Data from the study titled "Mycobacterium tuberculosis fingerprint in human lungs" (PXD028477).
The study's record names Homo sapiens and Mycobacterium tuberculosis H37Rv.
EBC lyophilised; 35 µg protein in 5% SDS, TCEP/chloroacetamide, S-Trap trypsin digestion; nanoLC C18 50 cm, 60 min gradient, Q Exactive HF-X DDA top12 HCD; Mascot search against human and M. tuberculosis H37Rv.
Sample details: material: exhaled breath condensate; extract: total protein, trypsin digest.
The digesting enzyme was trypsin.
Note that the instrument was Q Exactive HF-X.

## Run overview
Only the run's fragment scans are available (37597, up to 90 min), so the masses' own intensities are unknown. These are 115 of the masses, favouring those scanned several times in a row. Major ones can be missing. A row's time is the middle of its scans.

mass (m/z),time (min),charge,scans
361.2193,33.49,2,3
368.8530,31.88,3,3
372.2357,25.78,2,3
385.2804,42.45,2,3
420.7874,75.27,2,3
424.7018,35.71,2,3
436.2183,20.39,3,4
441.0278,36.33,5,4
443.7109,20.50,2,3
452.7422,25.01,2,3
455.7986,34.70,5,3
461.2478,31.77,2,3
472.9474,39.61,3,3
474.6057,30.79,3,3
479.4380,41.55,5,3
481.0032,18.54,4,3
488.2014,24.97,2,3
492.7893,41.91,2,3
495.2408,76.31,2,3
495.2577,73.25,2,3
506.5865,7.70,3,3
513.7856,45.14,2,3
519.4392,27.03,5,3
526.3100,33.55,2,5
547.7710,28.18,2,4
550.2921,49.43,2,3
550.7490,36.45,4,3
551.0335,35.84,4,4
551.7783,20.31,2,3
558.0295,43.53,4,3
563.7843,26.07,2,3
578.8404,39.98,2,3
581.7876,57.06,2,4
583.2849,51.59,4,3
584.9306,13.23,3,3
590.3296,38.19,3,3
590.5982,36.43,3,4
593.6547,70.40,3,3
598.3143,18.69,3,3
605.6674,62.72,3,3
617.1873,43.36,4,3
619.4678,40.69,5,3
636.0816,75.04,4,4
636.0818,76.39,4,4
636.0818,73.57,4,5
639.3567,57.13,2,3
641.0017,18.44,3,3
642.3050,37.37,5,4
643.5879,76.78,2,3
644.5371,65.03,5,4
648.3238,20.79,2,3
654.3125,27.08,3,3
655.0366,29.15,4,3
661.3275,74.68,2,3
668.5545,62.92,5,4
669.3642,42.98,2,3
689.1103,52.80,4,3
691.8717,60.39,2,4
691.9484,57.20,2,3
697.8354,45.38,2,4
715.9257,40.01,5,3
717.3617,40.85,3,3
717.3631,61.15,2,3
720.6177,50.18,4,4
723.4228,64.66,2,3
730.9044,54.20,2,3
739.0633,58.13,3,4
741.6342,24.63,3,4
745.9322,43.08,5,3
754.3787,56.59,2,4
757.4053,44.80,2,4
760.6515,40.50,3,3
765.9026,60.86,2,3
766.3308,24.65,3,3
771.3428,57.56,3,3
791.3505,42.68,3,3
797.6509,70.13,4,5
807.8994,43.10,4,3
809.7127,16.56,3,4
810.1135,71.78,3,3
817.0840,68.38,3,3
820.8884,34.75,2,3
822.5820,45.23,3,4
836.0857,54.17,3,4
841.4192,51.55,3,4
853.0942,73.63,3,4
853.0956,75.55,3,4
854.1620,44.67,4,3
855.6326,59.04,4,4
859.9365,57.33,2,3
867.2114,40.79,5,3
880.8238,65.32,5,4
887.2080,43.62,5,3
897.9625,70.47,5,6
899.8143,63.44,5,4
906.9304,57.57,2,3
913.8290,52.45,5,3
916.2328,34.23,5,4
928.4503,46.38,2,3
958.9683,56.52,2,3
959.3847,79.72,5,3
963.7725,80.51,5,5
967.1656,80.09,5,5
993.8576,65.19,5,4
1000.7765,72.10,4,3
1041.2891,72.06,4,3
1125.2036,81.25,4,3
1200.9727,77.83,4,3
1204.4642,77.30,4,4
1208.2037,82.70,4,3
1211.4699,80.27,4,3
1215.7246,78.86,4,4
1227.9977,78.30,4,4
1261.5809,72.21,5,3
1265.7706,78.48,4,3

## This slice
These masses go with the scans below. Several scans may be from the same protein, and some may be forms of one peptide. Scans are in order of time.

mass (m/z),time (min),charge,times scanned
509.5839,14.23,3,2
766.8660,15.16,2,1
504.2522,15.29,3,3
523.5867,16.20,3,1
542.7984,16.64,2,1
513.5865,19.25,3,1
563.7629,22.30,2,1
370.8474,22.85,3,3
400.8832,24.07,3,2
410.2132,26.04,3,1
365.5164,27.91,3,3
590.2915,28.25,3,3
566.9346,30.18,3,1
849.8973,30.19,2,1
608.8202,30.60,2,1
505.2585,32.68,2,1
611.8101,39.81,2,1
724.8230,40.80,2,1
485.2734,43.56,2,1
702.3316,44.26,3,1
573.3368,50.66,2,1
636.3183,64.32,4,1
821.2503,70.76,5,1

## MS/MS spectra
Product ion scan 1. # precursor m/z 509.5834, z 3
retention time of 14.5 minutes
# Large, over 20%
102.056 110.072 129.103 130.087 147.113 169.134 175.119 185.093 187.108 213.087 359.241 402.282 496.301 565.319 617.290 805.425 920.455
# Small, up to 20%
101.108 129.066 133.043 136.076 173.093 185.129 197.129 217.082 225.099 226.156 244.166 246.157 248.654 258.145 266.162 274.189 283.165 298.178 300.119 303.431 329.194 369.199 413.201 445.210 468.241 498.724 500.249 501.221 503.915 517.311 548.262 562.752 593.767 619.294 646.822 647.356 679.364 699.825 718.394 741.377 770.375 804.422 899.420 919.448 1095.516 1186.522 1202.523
Interpretation: KP(ox)VTDAENC(cam)HLAR [more likely than not, 65%]
Peaks accounted for: [(101.108, "a1"), (102.056, "immonium E"), (110.072, "immonium H"), (133.043, "immonium C(cam)"), (175.119, "y1"), (246.157, "y2"), (248.654, "y4++"), (359.241, "y3"), (496.301, "y4"), (503.915, "precursor-NH3+++"), (593.767, "y10++"), (699.825, "y12++"), (770.375, "y6"), (899.420, "y7"), (1186.522, "y10")]

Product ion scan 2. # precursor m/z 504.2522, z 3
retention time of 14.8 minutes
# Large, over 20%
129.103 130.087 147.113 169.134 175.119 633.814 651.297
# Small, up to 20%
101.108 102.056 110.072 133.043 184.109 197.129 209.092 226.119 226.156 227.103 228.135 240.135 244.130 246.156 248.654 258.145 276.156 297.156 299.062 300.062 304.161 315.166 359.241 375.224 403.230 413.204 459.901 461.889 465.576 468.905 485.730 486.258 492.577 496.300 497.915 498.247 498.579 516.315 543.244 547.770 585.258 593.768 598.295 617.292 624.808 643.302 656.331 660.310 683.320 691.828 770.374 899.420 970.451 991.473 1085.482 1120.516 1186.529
Interpretation: KPVTDAENC(cam)HLAR [almost certain, 99%]
Peaks accounted for: [(101.108, "a1"), (102.056, "immonium E"), (110.072, "immonium H"), (133.043, "immonium C(cam)"), (175.119, "y1"), (226.156, "b2"), (246.156, "y2"), (248.654, "y4++"), (359.241, "y3"), (413.204, "int. PVTD"), (485.730, "y8++"), (496.300, "y4"), (498.247, "precursor-H2O+++"), (498.579, "precursor-NH3+++"), (543.244, "y9++"), (585.258, "y10-NH3++"), (593.768, "y10++"), (643.302, "y11++"), (656.331, "y5"), (660.310, "b12-NH3++"), (683.320, "y12-NH3++"), (691.828, "y12++"), (770.374, "y6"), (899.420, "y7"), (970.451, "y8"), (1085.482, "y9"), (1186.529, "y10")]

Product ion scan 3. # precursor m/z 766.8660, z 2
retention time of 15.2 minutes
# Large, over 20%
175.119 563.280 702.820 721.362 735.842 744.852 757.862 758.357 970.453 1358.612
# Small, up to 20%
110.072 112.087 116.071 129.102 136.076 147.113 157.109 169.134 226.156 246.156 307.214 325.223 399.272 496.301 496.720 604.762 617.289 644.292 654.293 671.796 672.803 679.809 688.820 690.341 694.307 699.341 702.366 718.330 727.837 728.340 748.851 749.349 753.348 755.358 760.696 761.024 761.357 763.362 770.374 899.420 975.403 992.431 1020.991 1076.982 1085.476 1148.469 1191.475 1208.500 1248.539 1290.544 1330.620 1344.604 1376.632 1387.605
Compared with scan 2, the neutral mass is about 21.98 Da heavier. The peaks in common include scan 2's b2, y1, y2, y4, y6, y7 and y8. Shifted by that mass, divided by the ion's charge: that scan's y10 to 1208.500, y10++ to 604.762, y11++ to 654.293, y12++ to 702.820.
Interpretation: KPVTDAENC(cam)HLAR plus a sodium ion in place of a proton (+21.982 Da), site not determined [highly likely, 90%]
Peaks accounted for: [(110.072, "immonium H"), (112.087, "immonium R-NH3"), (157.109, "y1-H2O"), (175.119, "y1"), (226.156, "b2"), (246.156, "y2"), (307.214, "b3-H2O"), (325.223, "b3"), (496.301, "y4"), (563.280, "b5"), (604.762, "y10++"), (617.289, "b6-NH3"), (644.292, "b11++"), (654.293, "y11++"), (679.809, "b12++"), (694.307, "y12-NH3++"), (702.820, "y12++"), (753.348, "y6-NH3"), (757.862, "precursor-H2O++"), (758.357, "precursor-NH3++"), (763.362, "b7"), (770.374, "y6"), (899.420, "y7"), (970.453, "y8"), (1191.475, "y10-NH3"), (1208.500, "y10"), (1290.544, "y11-NH3"), (1330.620, "a12"), (1358.612, "b12"), (1387.605, "y12-NH3")]

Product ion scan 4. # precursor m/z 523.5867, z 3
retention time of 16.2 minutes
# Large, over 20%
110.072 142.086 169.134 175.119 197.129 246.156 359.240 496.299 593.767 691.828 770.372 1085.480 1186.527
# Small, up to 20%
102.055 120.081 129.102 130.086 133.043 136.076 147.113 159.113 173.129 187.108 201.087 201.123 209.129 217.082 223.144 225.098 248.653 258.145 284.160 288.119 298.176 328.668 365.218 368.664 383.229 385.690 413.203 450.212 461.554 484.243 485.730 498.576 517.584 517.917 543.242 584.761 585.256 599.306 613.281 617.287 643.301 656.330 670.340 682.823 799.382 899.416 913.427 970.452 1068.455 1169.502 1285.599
Compared with scan 2, the neutral mass is about 58.00 Da heavier. The peaks in common include that scan's y8, y8++, y9, y9++, y10, y10++, y11++ and y12++. Shifted by that mass: that scan's b2 to 284.160.
Interpretation: K(cm)PVTDAENC(cam)HLAR [more likely than not, 75%]
Peaks accounted for: [(102.055, "immonium E"), (110.072, "immonium H"), (133.043, "immonium C(cam)"), (159.113, "a1"), (169.134, "int. PV-CO"), (173.129, "int. VT-CO"), (175.119, "y1"), (197.129, "int. PV"), (201.087, "int. AE"), (201.123, "int. VT"), (217.082, "int. TD"), (246.156, "y2"), (248.653, "y4++"), (284.160, "b2"), (288.119, "int. TDA"), (298.176, "int. PVT"), (328.668, "y5++"), (359.240, "y3"), (365.218, "b3-H2O"), (383.229, "b3"), (385.690, "y6++"), (413.203, "int. PVTD"), (450.212, "y7++"), (461.554, "y12+++"), (484.243, "int. PVTDA"), (485.730, "y8++"), (496.299, "y4"), (517.584, "precursor-H2O+++"), (517.917, "precursor-NH3+++"), (543.242, "y9++"), (584.761, "y10-H2O++"), (585.256, "y10-NH3++"), (593.767, "y10++"), (599.306, "b5"), (613.281, "int. PVTDAE"), (643.301, "y11++"), (656.330, "y5"), (670.340, "b6"), (682.823, "y12-H2O++"), (691.828, "y12++"), (770.372, "y6"), (799.382, "b7"), (899.416, "y7"), (913.427, "b8"), (970.452, "y8"), (1068.455, "y9-NH3"), (1085.480, "y9"), (1169.502, "y10-NH3"), (1186.527, "y10"), (1285.599, "y11")]

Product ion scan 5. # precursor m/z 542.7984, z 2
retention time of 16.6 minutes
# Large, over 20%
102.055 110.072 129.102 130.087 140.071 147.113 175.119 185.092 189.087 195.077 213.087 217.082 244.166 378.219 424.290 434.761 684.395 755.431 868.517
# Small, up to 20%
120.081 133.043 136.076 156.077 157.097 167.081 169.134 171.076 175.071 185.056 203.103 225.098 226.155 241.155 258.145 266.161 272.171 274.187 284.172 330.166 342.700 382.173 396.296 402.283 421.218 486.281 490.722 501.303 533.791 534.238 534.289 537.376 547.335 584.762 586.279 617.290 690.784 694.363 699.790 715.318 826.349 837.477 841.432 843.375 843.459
Interpretation: KVYFAGFPR [about even, 50%]; else TSRDQPRPK [less likely, 5%]
Peaks accounted for under the best match: [(120.081, "immonium F"), (136.076, "immonium Y"), (175.119, "y1"), (272.171, "y2"), (533.791, "precursor-H2O++"), (534.289, "precursor-NH3++"), (694.363, "y6")]

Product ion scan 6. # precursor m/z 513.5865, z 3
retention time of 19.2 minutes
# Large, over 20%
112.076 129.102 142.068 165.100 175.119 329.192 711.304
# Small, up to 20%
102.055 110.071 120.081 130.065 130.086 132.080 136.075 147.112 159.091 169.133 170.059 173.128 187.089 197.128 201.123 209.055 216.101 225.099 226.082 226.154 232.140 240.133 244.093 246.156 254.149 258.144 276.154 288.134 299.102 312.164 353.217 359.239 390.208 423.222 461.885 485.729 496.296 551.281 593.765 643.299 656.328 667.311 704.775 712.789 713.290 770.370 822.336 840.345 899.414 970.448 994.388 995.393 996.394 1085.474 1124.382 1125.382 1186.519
Relative to scan 2, the neutral mass is about 28.00 Da heavier. Recurring here: that scan's y6, y7, y8, y8++, y9, y10, y10++ and y11++.
Interpretation: K(fo)PVTDAENC(cam)HLAR [more likely than not, 70%]
Peaks accounted for: [(102.055, "immonium E"), (110.071, "immonium H"), (129.102, "a1"), (175.119, "y1"), (226.154, "a2"), (246.156, "y2"), (254.149, "b2"), (353.217, "b3"), (359.239, "y3"), (485.729, "y8++"), (496.296, "y4"), (551.281, "b5-H2O"), (593.765, "y10++"), (643.299, "y11++"), (656.328, "y5"), (770.370, "y6"), (899.414, "y7"), (970.448, "y8"), (1085.474, "y9"), (1186.519, "y10")]

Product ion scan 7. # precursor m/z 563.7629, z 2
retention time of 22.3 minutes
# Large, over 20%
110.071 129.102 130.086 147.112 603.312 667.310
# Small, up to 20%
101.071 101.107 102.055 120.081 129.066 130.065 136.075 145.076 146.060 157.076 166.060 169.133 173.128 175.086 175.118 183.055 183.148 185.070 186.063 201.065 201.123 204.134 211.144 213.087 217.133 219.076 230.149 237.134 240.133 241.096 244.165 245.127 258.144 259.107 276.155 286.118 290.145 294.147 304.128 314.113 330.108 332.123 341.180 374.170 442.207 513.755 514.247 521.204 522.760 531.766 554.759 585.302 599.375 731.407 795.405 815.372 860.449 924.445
Interpretation: W(ox)EKPFEM(ox)K [highly likely, 90%]
Peaks accounted for: [(101.107, "immonium K"), (102.055, "immonium E"), (120.081, "immonium F"), (129.102, "y1-H2O"), (130.086, "y1-NH3"), (147.112, "y1"), (175.086, "a1"), (230.149, "y2-CH4SO"), (294.147, "y2"), (304.128, "a2"), (314.113, "b2-H2O"), (332.123, "b2"), (374.170, "int. PFE"), (442.207, "b3-H2O"), (521.204, "int. PFEM(ox)"), (531.766, "precursor-CH4SO++"), (554.759, "precursor-H2O++"), (603.312, "y5-CH4SO"), (667.310, "y5"), (731.407, "y6-CH4SO"), (795.405, "y6"), (815.372, "b6-H2O"), (860.449, "y7-CH4SO"), (924.445, "y7")]

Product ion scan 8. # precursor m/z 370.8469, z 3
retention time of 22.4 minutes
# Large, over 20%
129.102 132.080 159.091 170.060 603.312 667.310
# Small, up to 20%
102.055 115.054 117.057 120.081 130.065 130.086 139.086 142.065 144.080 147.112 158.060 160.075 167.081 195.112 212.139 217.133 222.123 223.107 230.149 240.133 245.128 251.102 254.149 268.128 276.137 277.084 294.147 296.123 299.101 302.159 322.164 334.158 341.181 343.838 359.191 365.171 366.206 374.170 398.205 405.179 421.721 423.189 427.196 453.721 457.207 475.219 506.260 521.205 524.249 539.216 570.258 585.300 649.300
Compared with scan 7, the neutral mass is about 15.99 Da lighter. The peaks in common include that scan's y1, y2 and y5.
Interpretation: WEKPFEM(ox)K [almost certain, 99%]
Peaks accounted for: [(102.055, "immonium E"), (120.081, "immonium F"), (129.102, "y1-H2O"), (130.086, "y1-NH3"), (147.112, "y1"), (159.091, "immonium W"), (223.107, "y5+++"), (230.149, "y2-CH4SO"), (276.137, "y2-H2O"), (294.147, "y2"), (302.159, "y5-CH4SO++"), (334.158, "y5++"), (359.191, "y3-CH4SO"), (365.171, "precursor-NH3+++"), (366.206, "y6-CH4SO++"), (374.170, "int. PFE"), (398.205, "y6++"), (405.179, "y3-H2O"), (423.189, "y3"), (427.196, "b3-NH3"), (453.721, "y7-H2O++"), (506.260, "y4-CH4SO"), (521.205, "int. PFEM(ox)"), (524.249, "b4-NH3"), (570.258, "y4"), (603.312, "y5-CH4SO"), (649.300, "y5-H2O"), (667.310, "y5")]

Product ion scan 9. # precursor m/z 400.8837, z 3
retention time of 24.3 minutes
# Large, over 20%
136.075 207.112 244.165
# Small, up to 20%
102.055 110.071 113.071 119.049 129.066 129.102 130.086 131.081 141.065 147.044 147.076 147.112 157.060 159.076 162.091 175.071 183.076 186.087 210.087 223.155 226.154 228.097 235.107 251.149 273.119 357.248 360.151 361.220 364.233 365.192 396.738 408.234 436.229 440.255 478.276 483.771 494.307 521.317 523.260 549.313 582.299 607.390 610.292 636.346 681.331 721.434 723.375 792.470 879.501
Interpretation: YASSANLHLPK [almost certain, 99%]
Peaks accounted for: [(110.071, "immonium H"), (129.102, "y1-H2O"), (130.086, "y1-NH3"), (131.081, "int. AS-CO"), (136.075, "immonium Y"), (141.065, "int. AS-H2O"), (147.076, "int. SS-CO"), (147.112, "y1"), (157.060, "int. SS-H2O"), (159.076, "int. AS"), (175.071, "int. SS"), (186.087, "int. AN"), (207.112, "a2"), (223.155, "int. LH-CO"), (226.154, "y2-H2O"), (235.107, "b2"), (244.165, "y2"), (251.149, "int. LH"), (273.119, "int. SAN"), (357.248, "y3"), (360.151, "int. SSAN"), (361.220, "y6++"), (364.233, "int. LHL"), (365.192, "int. NLH"), (396.738, "y7++"), (436.229, "int. ANLH"), (440.255, "y8++"), (478.276, "int. NLHL"), (483.771, "y9++"), (494.307, "y4"), (607.390, "y5"), (721.434, "y6"), (792.470, "y7"), (879.501, "y8")]

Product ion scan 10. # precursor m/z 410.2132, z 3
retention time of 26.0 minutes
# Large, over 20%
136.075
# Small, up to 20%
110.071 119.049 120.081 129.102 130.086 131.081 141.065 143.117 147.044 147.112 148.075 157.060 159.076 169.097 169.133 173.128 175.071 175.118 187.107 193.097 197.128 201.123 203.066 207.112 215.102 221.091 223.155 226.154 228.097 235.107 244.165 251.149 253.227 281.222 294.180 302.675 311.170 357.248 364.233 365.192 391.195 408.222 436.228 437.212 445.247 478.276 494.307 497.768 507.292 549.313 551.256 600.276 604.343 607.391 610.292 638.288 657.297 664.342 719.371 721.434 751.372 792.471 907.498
Compared with scan 9, the neutral mass is about 27.99 Da heavier. Shared peaks include scan 9's b2, y1, y2, y3, y4, y5, y6 and y7. Moved by the same mass, divided by the ion's charge: that scan's y8 to 907.498, y9++ to 497.768.
Interpretation: YASS(fo)ANLHLPK [more likely than not, 80%]; else YAS(fo)SANLHLPK [less likely, 5%]
Peaks accounted for under the best match: [(110.071, "immonium H"), (129.102, "y1-H2O"), (130.086, "y1-NH3"), (131.081, "int. AS-CO"), (136.075, "immonium Y"), (141.065, "int. AS-H2O"), (147.112, "y1"), (159.076, "int. AS"), (175.071, "int. SS(fo)-CO"), (203.066, "int. SS(fo)"), (207.112, "a2"), (223.155, "int. LH-CO"), (226.154, "y2-H2O"), (235.107, "b2"), (244.165, "y2"), (251.149, "int. LH"), (357.248, "y3"), (364.233, "int. LHL"), (365.192, "int. NLH"), (436.228, "int. ANLH"), (445.247, "y8-H2O++"), (478.276, "int. NLHL"), (494.307, "y4"), (497.768, "y9++"), (607.391, "y5"), (721.434, "y6"), (792.471, "y7"), (907.498, "y8")]

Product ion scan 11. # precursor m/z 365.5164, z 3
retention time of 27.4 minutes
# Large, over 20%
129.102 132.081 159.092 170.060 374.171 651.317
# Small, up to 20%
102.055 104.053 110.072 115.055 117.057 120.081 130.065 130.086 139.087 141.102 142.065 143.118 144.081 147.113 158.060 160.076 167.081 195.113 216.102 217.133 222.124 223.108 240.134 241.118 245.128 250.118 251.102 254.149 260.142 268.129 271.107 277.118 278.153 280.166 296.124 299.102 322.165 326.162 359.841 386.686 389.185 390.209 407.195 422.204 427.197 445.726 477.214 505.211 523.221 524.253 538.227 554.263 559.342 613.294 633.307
Compared with scan 8, this peptide measures about 15.99 Da lighter. The peaks in common include that scan's y1. Moved by the same mass, divided by the ion's charge: scan 8's y2 to 278.153, y3 to 407.195, y4 to 554.263, y5 to 651.317, y5++ to 326.162.
Interpretation: WEKPFEMK [almost certain, 99%]
Peaks accounted for: [(102.055, "immonium E"), (104.053, "immonium M"), (120.081, "immonium F"), (129.102, "y1-H2O"), (130.086, "y1-NH3"), (147.113, "y1"), (159.092, "immonium W"), (260.142, "y2-H2O"), (278.153, "y2"), (326.162, "y5++"), (359.841, "precursor-NH3+++"), (374.171, "int. PFE"), (389.185, "y3-H2O"), (390.209, "y6++"), (407.195, "y3"), (427.197, "b3-NH3"), (445.726, "y7-H2O++"), (505.211, "int. PFEM"), (524.253, "b4-NH3"), (554.263, "y4"), (633.307, "y5-H2O"), (651.317, "y5")]

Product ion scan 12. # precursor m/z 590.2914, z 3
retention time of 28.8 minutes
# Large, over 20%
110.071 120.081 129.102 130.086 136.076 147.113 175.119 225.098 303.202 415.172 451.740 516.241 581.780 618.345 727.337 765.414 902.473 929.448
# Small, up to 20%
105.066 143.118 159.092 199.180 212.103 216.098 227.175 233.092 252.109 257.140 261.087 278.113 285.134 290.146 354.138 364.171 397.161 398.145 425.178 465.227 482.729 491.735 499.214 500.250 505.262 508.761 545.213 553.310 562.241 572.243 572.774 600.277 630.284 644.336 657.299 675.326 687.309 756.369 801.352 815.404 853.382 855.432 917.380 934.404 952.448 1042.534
Interpretation: KHSTVFDNLPNPEDR [almost certain, 99%]
Peaks accounted for: [(110.071, "immonium H"), (120.081, "immonium F"), (175.119, "y1"), (290.146, "y2"), (364.171, "y6++"), (465.227, "b8++"), (499.214, "y4-NH3"), (516.241, "y4"), (553.310, "b5"), (630.284, "y5"), (727.337, "y6"), (815.404, "b7"), (929.448, "b8"), (1042.534, "b9")]

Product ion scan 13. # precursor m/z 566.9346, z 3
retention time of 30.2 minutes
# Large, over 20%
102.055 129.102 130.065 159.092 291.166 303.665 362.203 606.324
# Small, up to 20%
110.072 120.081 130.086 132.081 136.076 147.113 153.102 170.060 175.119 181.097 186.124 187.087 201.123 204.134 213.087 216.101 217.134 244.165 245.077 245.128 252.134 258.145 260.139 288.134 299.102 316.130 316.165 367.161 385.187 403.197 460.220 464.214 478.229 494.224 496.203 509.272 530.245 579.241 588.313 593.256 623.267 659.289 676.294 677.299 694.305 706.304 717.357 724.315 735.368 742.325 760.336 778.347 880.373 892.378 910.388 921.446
Interpretation: K(hex)AADETWEPFASGK [highly likely, 85%]
Peaks accounted for: [(102.055, "immonium E"), (120.081, "immonium F"), (129.102, "y1-H2O"), (130.086, "y1-NH3"), (147.113, "y1"), (159.092, "immonium W"), (186.124, "y2-H2O"), (204.134, "y2"), (217.134, "int. PF-CO"), (245.077, "int. DE"), (245.128, "int. PF"), (260.139, "int. TW-CO"), (288.134, "int. TW"), (291.166, "y3"), (303.665, "y6++"), (316.130, "int. WE"), (316.165, "int. PFA"), (362.203, "y4"), (403.197, "int. PFAS"), (460.220, "int. PFASG"), (509.272, "y5"), (530.245, "b4-H2O"), (588.313, "y6-H2O"), (606.324, "y6"), (659.289, "b5-H2O"), (677.299, "b5"), (717.357, "y7-H2O"), (735.368, "y7"), (760.336, "b6-H2O"), (778.347, "b6"), (921.446, "y8")]

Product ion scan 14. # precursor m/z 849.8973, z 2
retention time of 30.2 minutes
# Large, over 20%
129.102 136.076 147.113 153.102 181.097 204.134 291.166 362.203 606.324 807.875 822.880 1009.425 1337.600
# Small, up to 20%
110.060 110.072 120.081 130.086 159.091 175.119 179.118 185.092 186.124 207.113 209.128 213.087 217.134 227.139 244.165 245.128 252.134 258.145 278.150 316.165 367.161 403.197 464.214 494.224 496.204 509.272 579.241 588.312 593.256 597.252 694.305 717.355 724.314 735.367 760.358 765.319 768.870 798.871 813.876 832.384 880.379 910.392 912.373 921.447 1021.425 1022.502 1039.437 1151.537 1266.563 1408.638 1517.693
The same neutral mass as scan 13, in a different charge state and at about the same time. Shared peaks include scan 13's y1, y2, y3, y4, y5, y6, y7 and y8.
Interpretation: K(hex)AADETWEPFASGK [highly likely, 90%]
Peaks accounted for: [(120.081, "immonium F"), (129.102, "y1-H2O"), (130.086, "y1-NH3"), (147.113, "y1"), (159.091, "immonium W"), (186.124, "y2-H2O"), (204.134, "y2"), (291.166, "y3"), (316.165, "int. PFA"), (362.203, "y4"), (403.197, "int. PFAS"), (509.272, "y5"), (588.312, "y6-H2O"), (606.324, "y6"), (717.355, "y7-H2O"), (735.367, "y7"), (921.447, "y8"), (1022.502, "y9"), (1151.537, "y10"), (1266.563, "y11"), (1337.600, "b10"), (1408.638, "b11")]

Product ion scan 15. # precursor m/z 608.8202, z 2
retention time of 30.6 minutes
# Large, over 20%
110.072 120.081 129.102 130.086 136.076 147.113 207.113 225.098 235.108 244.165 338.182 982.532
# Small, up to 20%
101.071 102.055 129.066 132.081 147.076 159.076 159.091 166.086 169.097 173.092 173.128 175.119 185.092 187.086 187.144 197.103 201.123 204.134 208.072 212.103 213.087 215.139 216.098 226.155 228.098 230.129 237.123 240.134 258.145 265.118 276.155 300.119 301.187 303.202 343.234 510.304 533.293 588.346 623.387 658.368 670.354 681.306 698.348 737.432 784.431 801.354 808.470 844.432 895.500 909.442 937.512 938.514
Relative to scan 9, this peptide measures about 16.00 Da heavier. Shared peaks include that scan's b2, y1 and y2. Shifted by that mass: that scan's y4 to 510.304, y5 to 623.387, y6 to 737.432, y7 to 808.470, y8 to 895.500.
Interpretation: YASSANLH(ox)LPK [more likely than not, 75%]
Peaks accounted for: [(110.072, "immonium H"), (129.102, "y1-H2O"), (130.086, "y1-NH3"), (136.076, "immonium Y"), (147.113, "y1"), (159.076, "int. AS"), (207.113, "a2"), (226.155, "y2-H2O"), (235.108, "b2"), (244.165, "y2"), (510.304, "y4"), (623.387, "y5"), (737.432, "y6"), (808.470, "y7"), (895.500, "y8"), (982.532, "y9")]

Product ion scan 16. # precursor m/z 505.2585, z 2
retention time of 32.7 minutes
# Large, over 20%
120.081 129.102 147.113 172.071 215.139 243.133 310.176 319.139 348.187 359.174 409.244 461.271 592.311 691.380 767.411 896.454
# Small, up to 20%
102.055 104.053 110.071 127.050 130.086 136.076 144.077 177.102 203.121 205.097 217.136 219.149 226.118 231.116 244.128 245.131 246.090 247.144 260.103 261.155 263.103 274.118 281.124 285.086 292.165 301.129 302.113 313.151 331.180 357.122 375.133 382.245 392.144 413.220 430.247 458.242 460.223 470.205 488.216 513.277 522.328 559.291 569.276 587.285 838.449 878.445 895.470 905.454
Interpretation: NGFVMLSNK [almost certain, 99%]
Peaks accounted for: [(104.053, "immonium M"), (120.081, "immonium F"), (129.102, "y1-H2O"), (130.086, "y1-NH3"), (144.077, "a2"), (147.113, "y1"), (172.071, "b2"), (244.128, "y2-NH3"), (261.155, "y2"), (301.129, "b3-H2O"), (302.113, "b3-NH3"), (319.139, "b3"), (348.187, "y3"), (461.271, "y4"), (592.311, "y5"), (691.380, "y6"), (838.449, "y7"), (878.445, "y8-NH3"), (895.470, "y8")]
Apparently also in the isolation window: IEGGMLVYK [z=2] - b2 243.133, y2 310.176, y3 409.244, b5 488.216, y4 522.328, y7 767.411, y8 896.454

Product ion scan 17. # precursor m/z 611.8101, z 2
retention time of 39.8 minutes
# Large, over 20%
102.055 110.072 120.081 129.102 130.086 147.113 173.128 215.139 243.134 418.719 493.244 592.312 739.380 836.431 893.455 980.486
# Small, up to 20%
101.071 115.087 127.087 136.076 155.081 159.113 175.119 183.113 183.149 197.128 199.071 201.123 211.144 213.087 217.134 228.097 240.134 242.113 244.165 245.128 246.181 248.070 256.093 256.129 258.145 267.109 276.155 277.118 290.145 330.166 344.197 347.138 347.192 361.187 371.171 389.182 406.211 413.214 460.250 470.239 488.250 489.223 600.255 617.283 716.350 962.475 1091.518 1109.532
Interpretation: LESGPFVSC(cam)VK [almost certain, 99%]
Peaks accounted for: [(102.055, "immonium E"), (120.081, "immonium F"), (127.087, "int. GP-CO"), (129.102, "y1-H2O"), (130.086, "y1-NH3"), (147.113, "y1"), (155.081, "int. GP"), (215.139, "a2"), (217.134, "int. PF-CO"), (242.113, "int. SGP"), (243.134, "b2"), (245.128, "int. PF"), (246.181, "y2"), (248.070, "int. SC(cam)"), (330.166, "b3"), (344.197, "int. PFV"), (347.138, "int. VSC(cam)"), (361.187, "y6-H2O++"), (389.182, "y3-NH3"), (406.211, "y3"), (418.719, "y7++"), (493.244, "y4"), (592.312, "y5"), (739.380, "y6"), (836.431, "y7"), (893.455, "y8"), (962.475, "y9-H2O"), (980.486, "y9"), (1091.518, "y10-H2O"), (1109.532, "y10")]

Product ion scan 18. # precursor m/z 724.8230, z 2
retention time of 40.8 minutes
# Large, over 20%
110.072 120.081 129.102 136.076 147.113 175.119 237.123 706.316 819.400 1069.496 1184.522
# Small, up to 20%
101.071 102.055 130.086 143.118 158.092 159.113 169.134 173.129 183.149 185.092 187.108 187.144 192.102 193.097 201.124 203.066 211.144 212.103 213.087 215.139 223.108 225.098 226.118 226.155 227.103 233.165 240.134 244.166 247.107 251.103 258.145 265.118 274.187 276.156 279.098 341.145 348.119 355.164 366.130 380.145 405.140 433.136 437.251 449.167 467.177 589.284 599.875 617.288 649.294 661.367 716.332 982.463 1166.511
Interpretation: TYDSYLGD(-h2o)DYVR [about even, 45%]; else TYDSYLGDD(-h2o)YVR [about even, 45%]
Peaks accounted for under the best match: [(136.076, "immonium Y"), (158.092, "y1-NH3"), (175.119, "y1"), (203.066, "int. DS"), (223.108, "int. SY-CO"), (237.123, "a2"), (247.107, "b2-H2O"), (251.103, "int. SY"), (265.118, "b2"), (274.187, "y2"), (279.098, "int. YD"), (348.119, "int. YDS-H2O"), (366.130, "int. YDS"), (380.145, "b3"), (433.136, "int. GD(-h2o)DY"), (437.251, "y3"), (449.167, "b4-H2O"), (467.177, "b4"), (649.294, "y5"), (706.316, "y6"), (819.400, "y7"), (982.463, "y8"), (1069.496, "y9"), (1166.511, "y10-H2O"), (1184.522, "y10")]

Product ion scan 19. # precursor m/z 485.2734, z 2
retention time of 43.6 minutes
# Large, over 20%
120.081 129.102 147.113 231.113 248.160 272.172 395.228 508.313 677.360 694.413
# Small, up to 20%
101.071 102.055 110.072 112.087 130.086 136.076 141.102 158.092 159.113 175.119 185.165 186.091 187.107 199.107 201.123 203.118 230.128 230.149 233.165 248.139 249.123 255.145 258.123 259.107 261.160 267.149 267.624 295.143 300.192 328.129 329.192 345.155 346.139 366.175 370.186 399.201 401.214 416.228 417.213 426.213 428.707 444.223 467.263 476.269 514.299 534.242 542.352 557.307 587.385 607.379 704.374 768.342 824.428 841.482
Interpretation: QFSVLFTK [almost certain, 99%]
Peaks accounted for: [(101.071, "a1"), (120.081, "immonium F"), (129.102, "y1-H2O"), (130.086, "y1-NH3"), (147.113, "y1"), (159.113, "int. SV-CO"), (187.107, "int. SV"), (230.149, "y2-H2O"), (231.113, "int. FT-H2O"), (233.165, "int. LF-CO"), (248.139, "a2"), (248.160, "y2"), (249.123, "int. FT"), (258.123, "b2-H2O"), (259.107, "b2-NH3"), (261.160, "int. LF"), (300.192, "int. SVL"), (345.155, "b3-H2O"), (346.139, "b3-NH3"), (395.228, "y3"), (444.223, "b4-H2O"), (476.269, "precursor-H2O++"), (508.313, "y4"), (557.307, "b5-H2O"), (607.379, "y5"), (694.413, "y6"), (704.374, "b6-H2O"), (841.482, "y7")]

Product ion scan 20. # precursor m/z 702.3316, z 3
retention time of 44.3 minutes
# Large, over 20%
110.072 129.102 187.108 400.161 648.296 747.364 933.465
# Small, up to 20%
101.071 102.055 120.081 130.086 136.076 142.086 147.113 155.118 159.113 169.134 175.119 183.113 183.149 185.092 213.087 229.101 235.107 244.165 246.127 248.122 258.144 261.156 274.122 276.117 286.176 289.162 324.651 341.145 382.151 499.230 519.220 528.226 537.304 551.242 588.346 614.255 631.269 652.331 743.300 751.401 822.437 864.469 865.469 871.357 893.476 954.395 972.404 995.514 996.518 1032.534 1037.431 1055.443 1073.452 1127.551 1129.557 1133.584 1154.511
Interpretation: DFHVDEQTTVK(cm)VPMMNR [more likely than not, 75%]
Peaks accounted for: [(101.071, "immonium Q"), (102.055, "immonium E"), (110.072, "immonium H"), (120.081, "immonium F"), (175.119, "y1"), (229.101, "int. PM"), (235.107, "a2"), (286.176, "int. VK(cm)"), (289.162, "y2"), (324.651, "y5++"), (382.151, "b3-H2O"), (400.161, "b3"), (499.230, "b4"), (528.226, "b9-H2O++"), (551.242, "y4"), (614.255, "b5"), (631.269, "y5-NH3"), (648.296, "y5"), (743.300, "b6"), (747.364, "y6"), (871.357, "b7"), (933.465, "y7"), (954.395, "b8-H2O"), (972.404, "b8"), (1032.534, "y8"), (1055.443, "b9-H2O"), (1073.452, "b9"), (1133.584, "y9"), (1154.511, "b10-H2O")]

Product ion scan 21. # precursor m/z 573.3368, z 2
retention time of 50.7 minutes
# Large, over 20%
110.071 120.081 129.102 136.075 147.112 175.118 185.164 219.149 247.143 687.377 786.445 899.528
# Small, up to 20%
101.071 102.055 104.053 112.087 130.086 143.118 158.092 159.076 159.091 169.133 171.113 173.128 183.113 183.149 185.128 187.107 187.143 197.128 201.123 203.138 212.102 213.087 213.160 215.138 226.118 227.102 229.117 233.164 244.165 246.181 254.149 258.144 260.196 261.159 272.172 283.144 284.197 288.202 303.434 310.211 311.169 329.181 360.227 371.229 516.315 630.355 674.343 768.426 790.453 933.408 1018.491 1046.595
Interpretation: VFLVGNVEIR [almost certain, 99%]
Peaks accounted for: [(102.055, "immonium E"), (112.087, "immonium R-NH3"), (120.081, "immonium F"), (158.092, "y1-NH3"), (175.118, "y1"), (185.164, "int. LV-CO"), (201.123, "int. VE-CO"), (213.160, "int. LV"), (219.149, "a2"), (229.117, "int. VE"), (233.164, "int. FL-CO"), (247.143, "b2"), (261.159, "int. FL"), (288.202, "y2"), (360.227, "b3"), (516.315, "b5"), (630.355, "b6"), (687.377, "y6"), (768.426, "y7-H2O"), (786.445, "y7"), (899.528, "y8"), (1046.595, "y9")]

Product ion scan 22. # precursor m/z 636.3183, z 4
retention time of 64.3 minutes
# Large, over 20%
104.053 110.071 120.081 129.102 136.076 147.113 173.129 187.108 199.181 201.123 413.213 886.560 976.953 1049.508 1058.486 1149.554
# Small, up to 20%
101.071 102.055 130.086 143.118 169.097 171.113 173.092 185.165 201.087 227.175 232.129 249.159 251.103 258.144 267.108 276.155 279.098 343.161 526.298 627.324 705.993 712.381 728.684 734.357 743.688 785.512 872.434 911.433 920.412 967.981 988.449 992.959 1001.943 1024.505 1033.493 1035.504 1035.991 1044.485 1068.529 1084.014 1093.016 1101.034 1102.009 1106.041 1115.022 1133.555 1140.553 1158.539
Interpretation: unassigned

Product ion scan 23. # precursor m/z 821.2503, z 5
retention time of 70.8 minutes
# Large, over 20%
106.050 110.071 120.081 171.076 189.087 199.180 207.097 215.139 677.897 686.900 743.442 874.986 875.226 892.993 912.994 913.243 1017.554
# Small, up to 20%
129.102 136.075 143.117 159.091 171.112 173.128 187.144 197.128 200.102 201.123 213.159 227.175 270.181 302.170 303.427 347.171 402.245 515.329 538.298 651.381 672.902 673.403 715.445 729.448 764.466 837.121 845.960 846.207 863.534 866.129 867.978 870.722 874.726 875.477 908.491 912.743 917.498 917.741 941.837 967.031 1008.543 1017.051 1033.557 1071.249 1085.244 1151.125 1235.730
Interpretation: LLSHSLLVTLASHLPSDFTPAVHASLDKFLANVSTVLTS [highly likely, 90%]
Peaks accounted for: [(106.050, "y1"), (110.071, "immonium H"), (120.081, "immonium F"), (143.117, "int. AV-CO"), (171.112, "int. AV"), (173.128, "int. LS-CO"), (187.144, "int. TL-CO"), (189.087, "y2-H2O"), (197.128, "int. TL-H2O"), (199.180, "a2"), (201.123, "int. LS"), (207.097, "y2"), (213.159, "int. LV"), (215.139, "int. TL"), (227.175, "b2"), (302.170, "y3-H2O"), (538.298, "b5"), (651.381, "b6"), (677.897, "b13-H2O++"), (686.900, "b13++"), (743.442, "b14++"), (764.466, "b7"), (863.534, "b8"), (892.993, "b17++"), (941.837, "b27+++"), (1017.051, "b19++"), (1017.554, "b19++ isotope"), (1033.557, "b29+++"), (1071.249, "b30+++"), (1235.730, "b12")]

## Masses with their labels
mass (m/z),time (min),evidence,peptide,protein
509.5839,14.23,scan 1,KP(ox)VTDAENC(cam)HLAR (uncertain),-
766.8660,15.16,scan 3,"KPVTDAENC(cam)HLAR, carrying a sodium ion in place of a proton (+21.982 Da) at an undetermined site",-
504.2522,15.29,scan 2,KPVTDAENC(cam)HLAR,-
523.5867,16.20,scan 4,K(cm)PVTDAENC(cam)HLAR (uncertain),-
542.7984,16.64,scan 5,KVYFAGFPR (only a guess),"PROS1, if the peptide is right"
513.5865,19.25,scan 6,K(fo)PVTDAENC(cam)HLAR (uncertain),-
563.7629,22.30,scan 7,W(ox)EKPFEM(ox)K,-
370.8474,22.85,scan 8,WEKPFEM(ox)K,-
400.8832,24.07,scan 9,YASSANLHLPK,-
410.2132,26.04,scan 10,YASS(fo)ANLHLPK (site uncertain),-
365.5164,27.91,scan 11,WEKPFEMK,-
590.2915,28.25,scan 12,KHSTVFDNLPNPEDR,-
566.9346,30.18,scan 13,K(hex)AADETWEPFASGK,-
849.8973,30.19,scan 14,K(hex)AADETWEPFASGK,-
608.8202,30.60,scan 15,YASSANLH(ox)LPK (uncertain),-
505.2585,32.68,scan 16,NGFVMLSNK,PROS1
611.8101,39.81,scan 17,LESGPFVSC(cam)VK,-
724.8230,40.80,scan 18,TYDSYLGD(-h2o)DYVR (site uncertain),-
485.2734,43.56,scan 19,QFSVLFTK,-
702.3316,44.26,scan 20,DFHVDEQTTVK(cm)VPMMNR (uncertain),-
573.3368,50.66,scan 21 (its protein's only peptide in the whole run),VFLVGNVEIR,CILP2 (rests on one peptide)
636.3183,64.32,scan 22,unknown,-
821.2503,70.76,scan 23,LLSHSLLVTLASHLPSDFTPAVHASLDKFLANVSTVLTS,-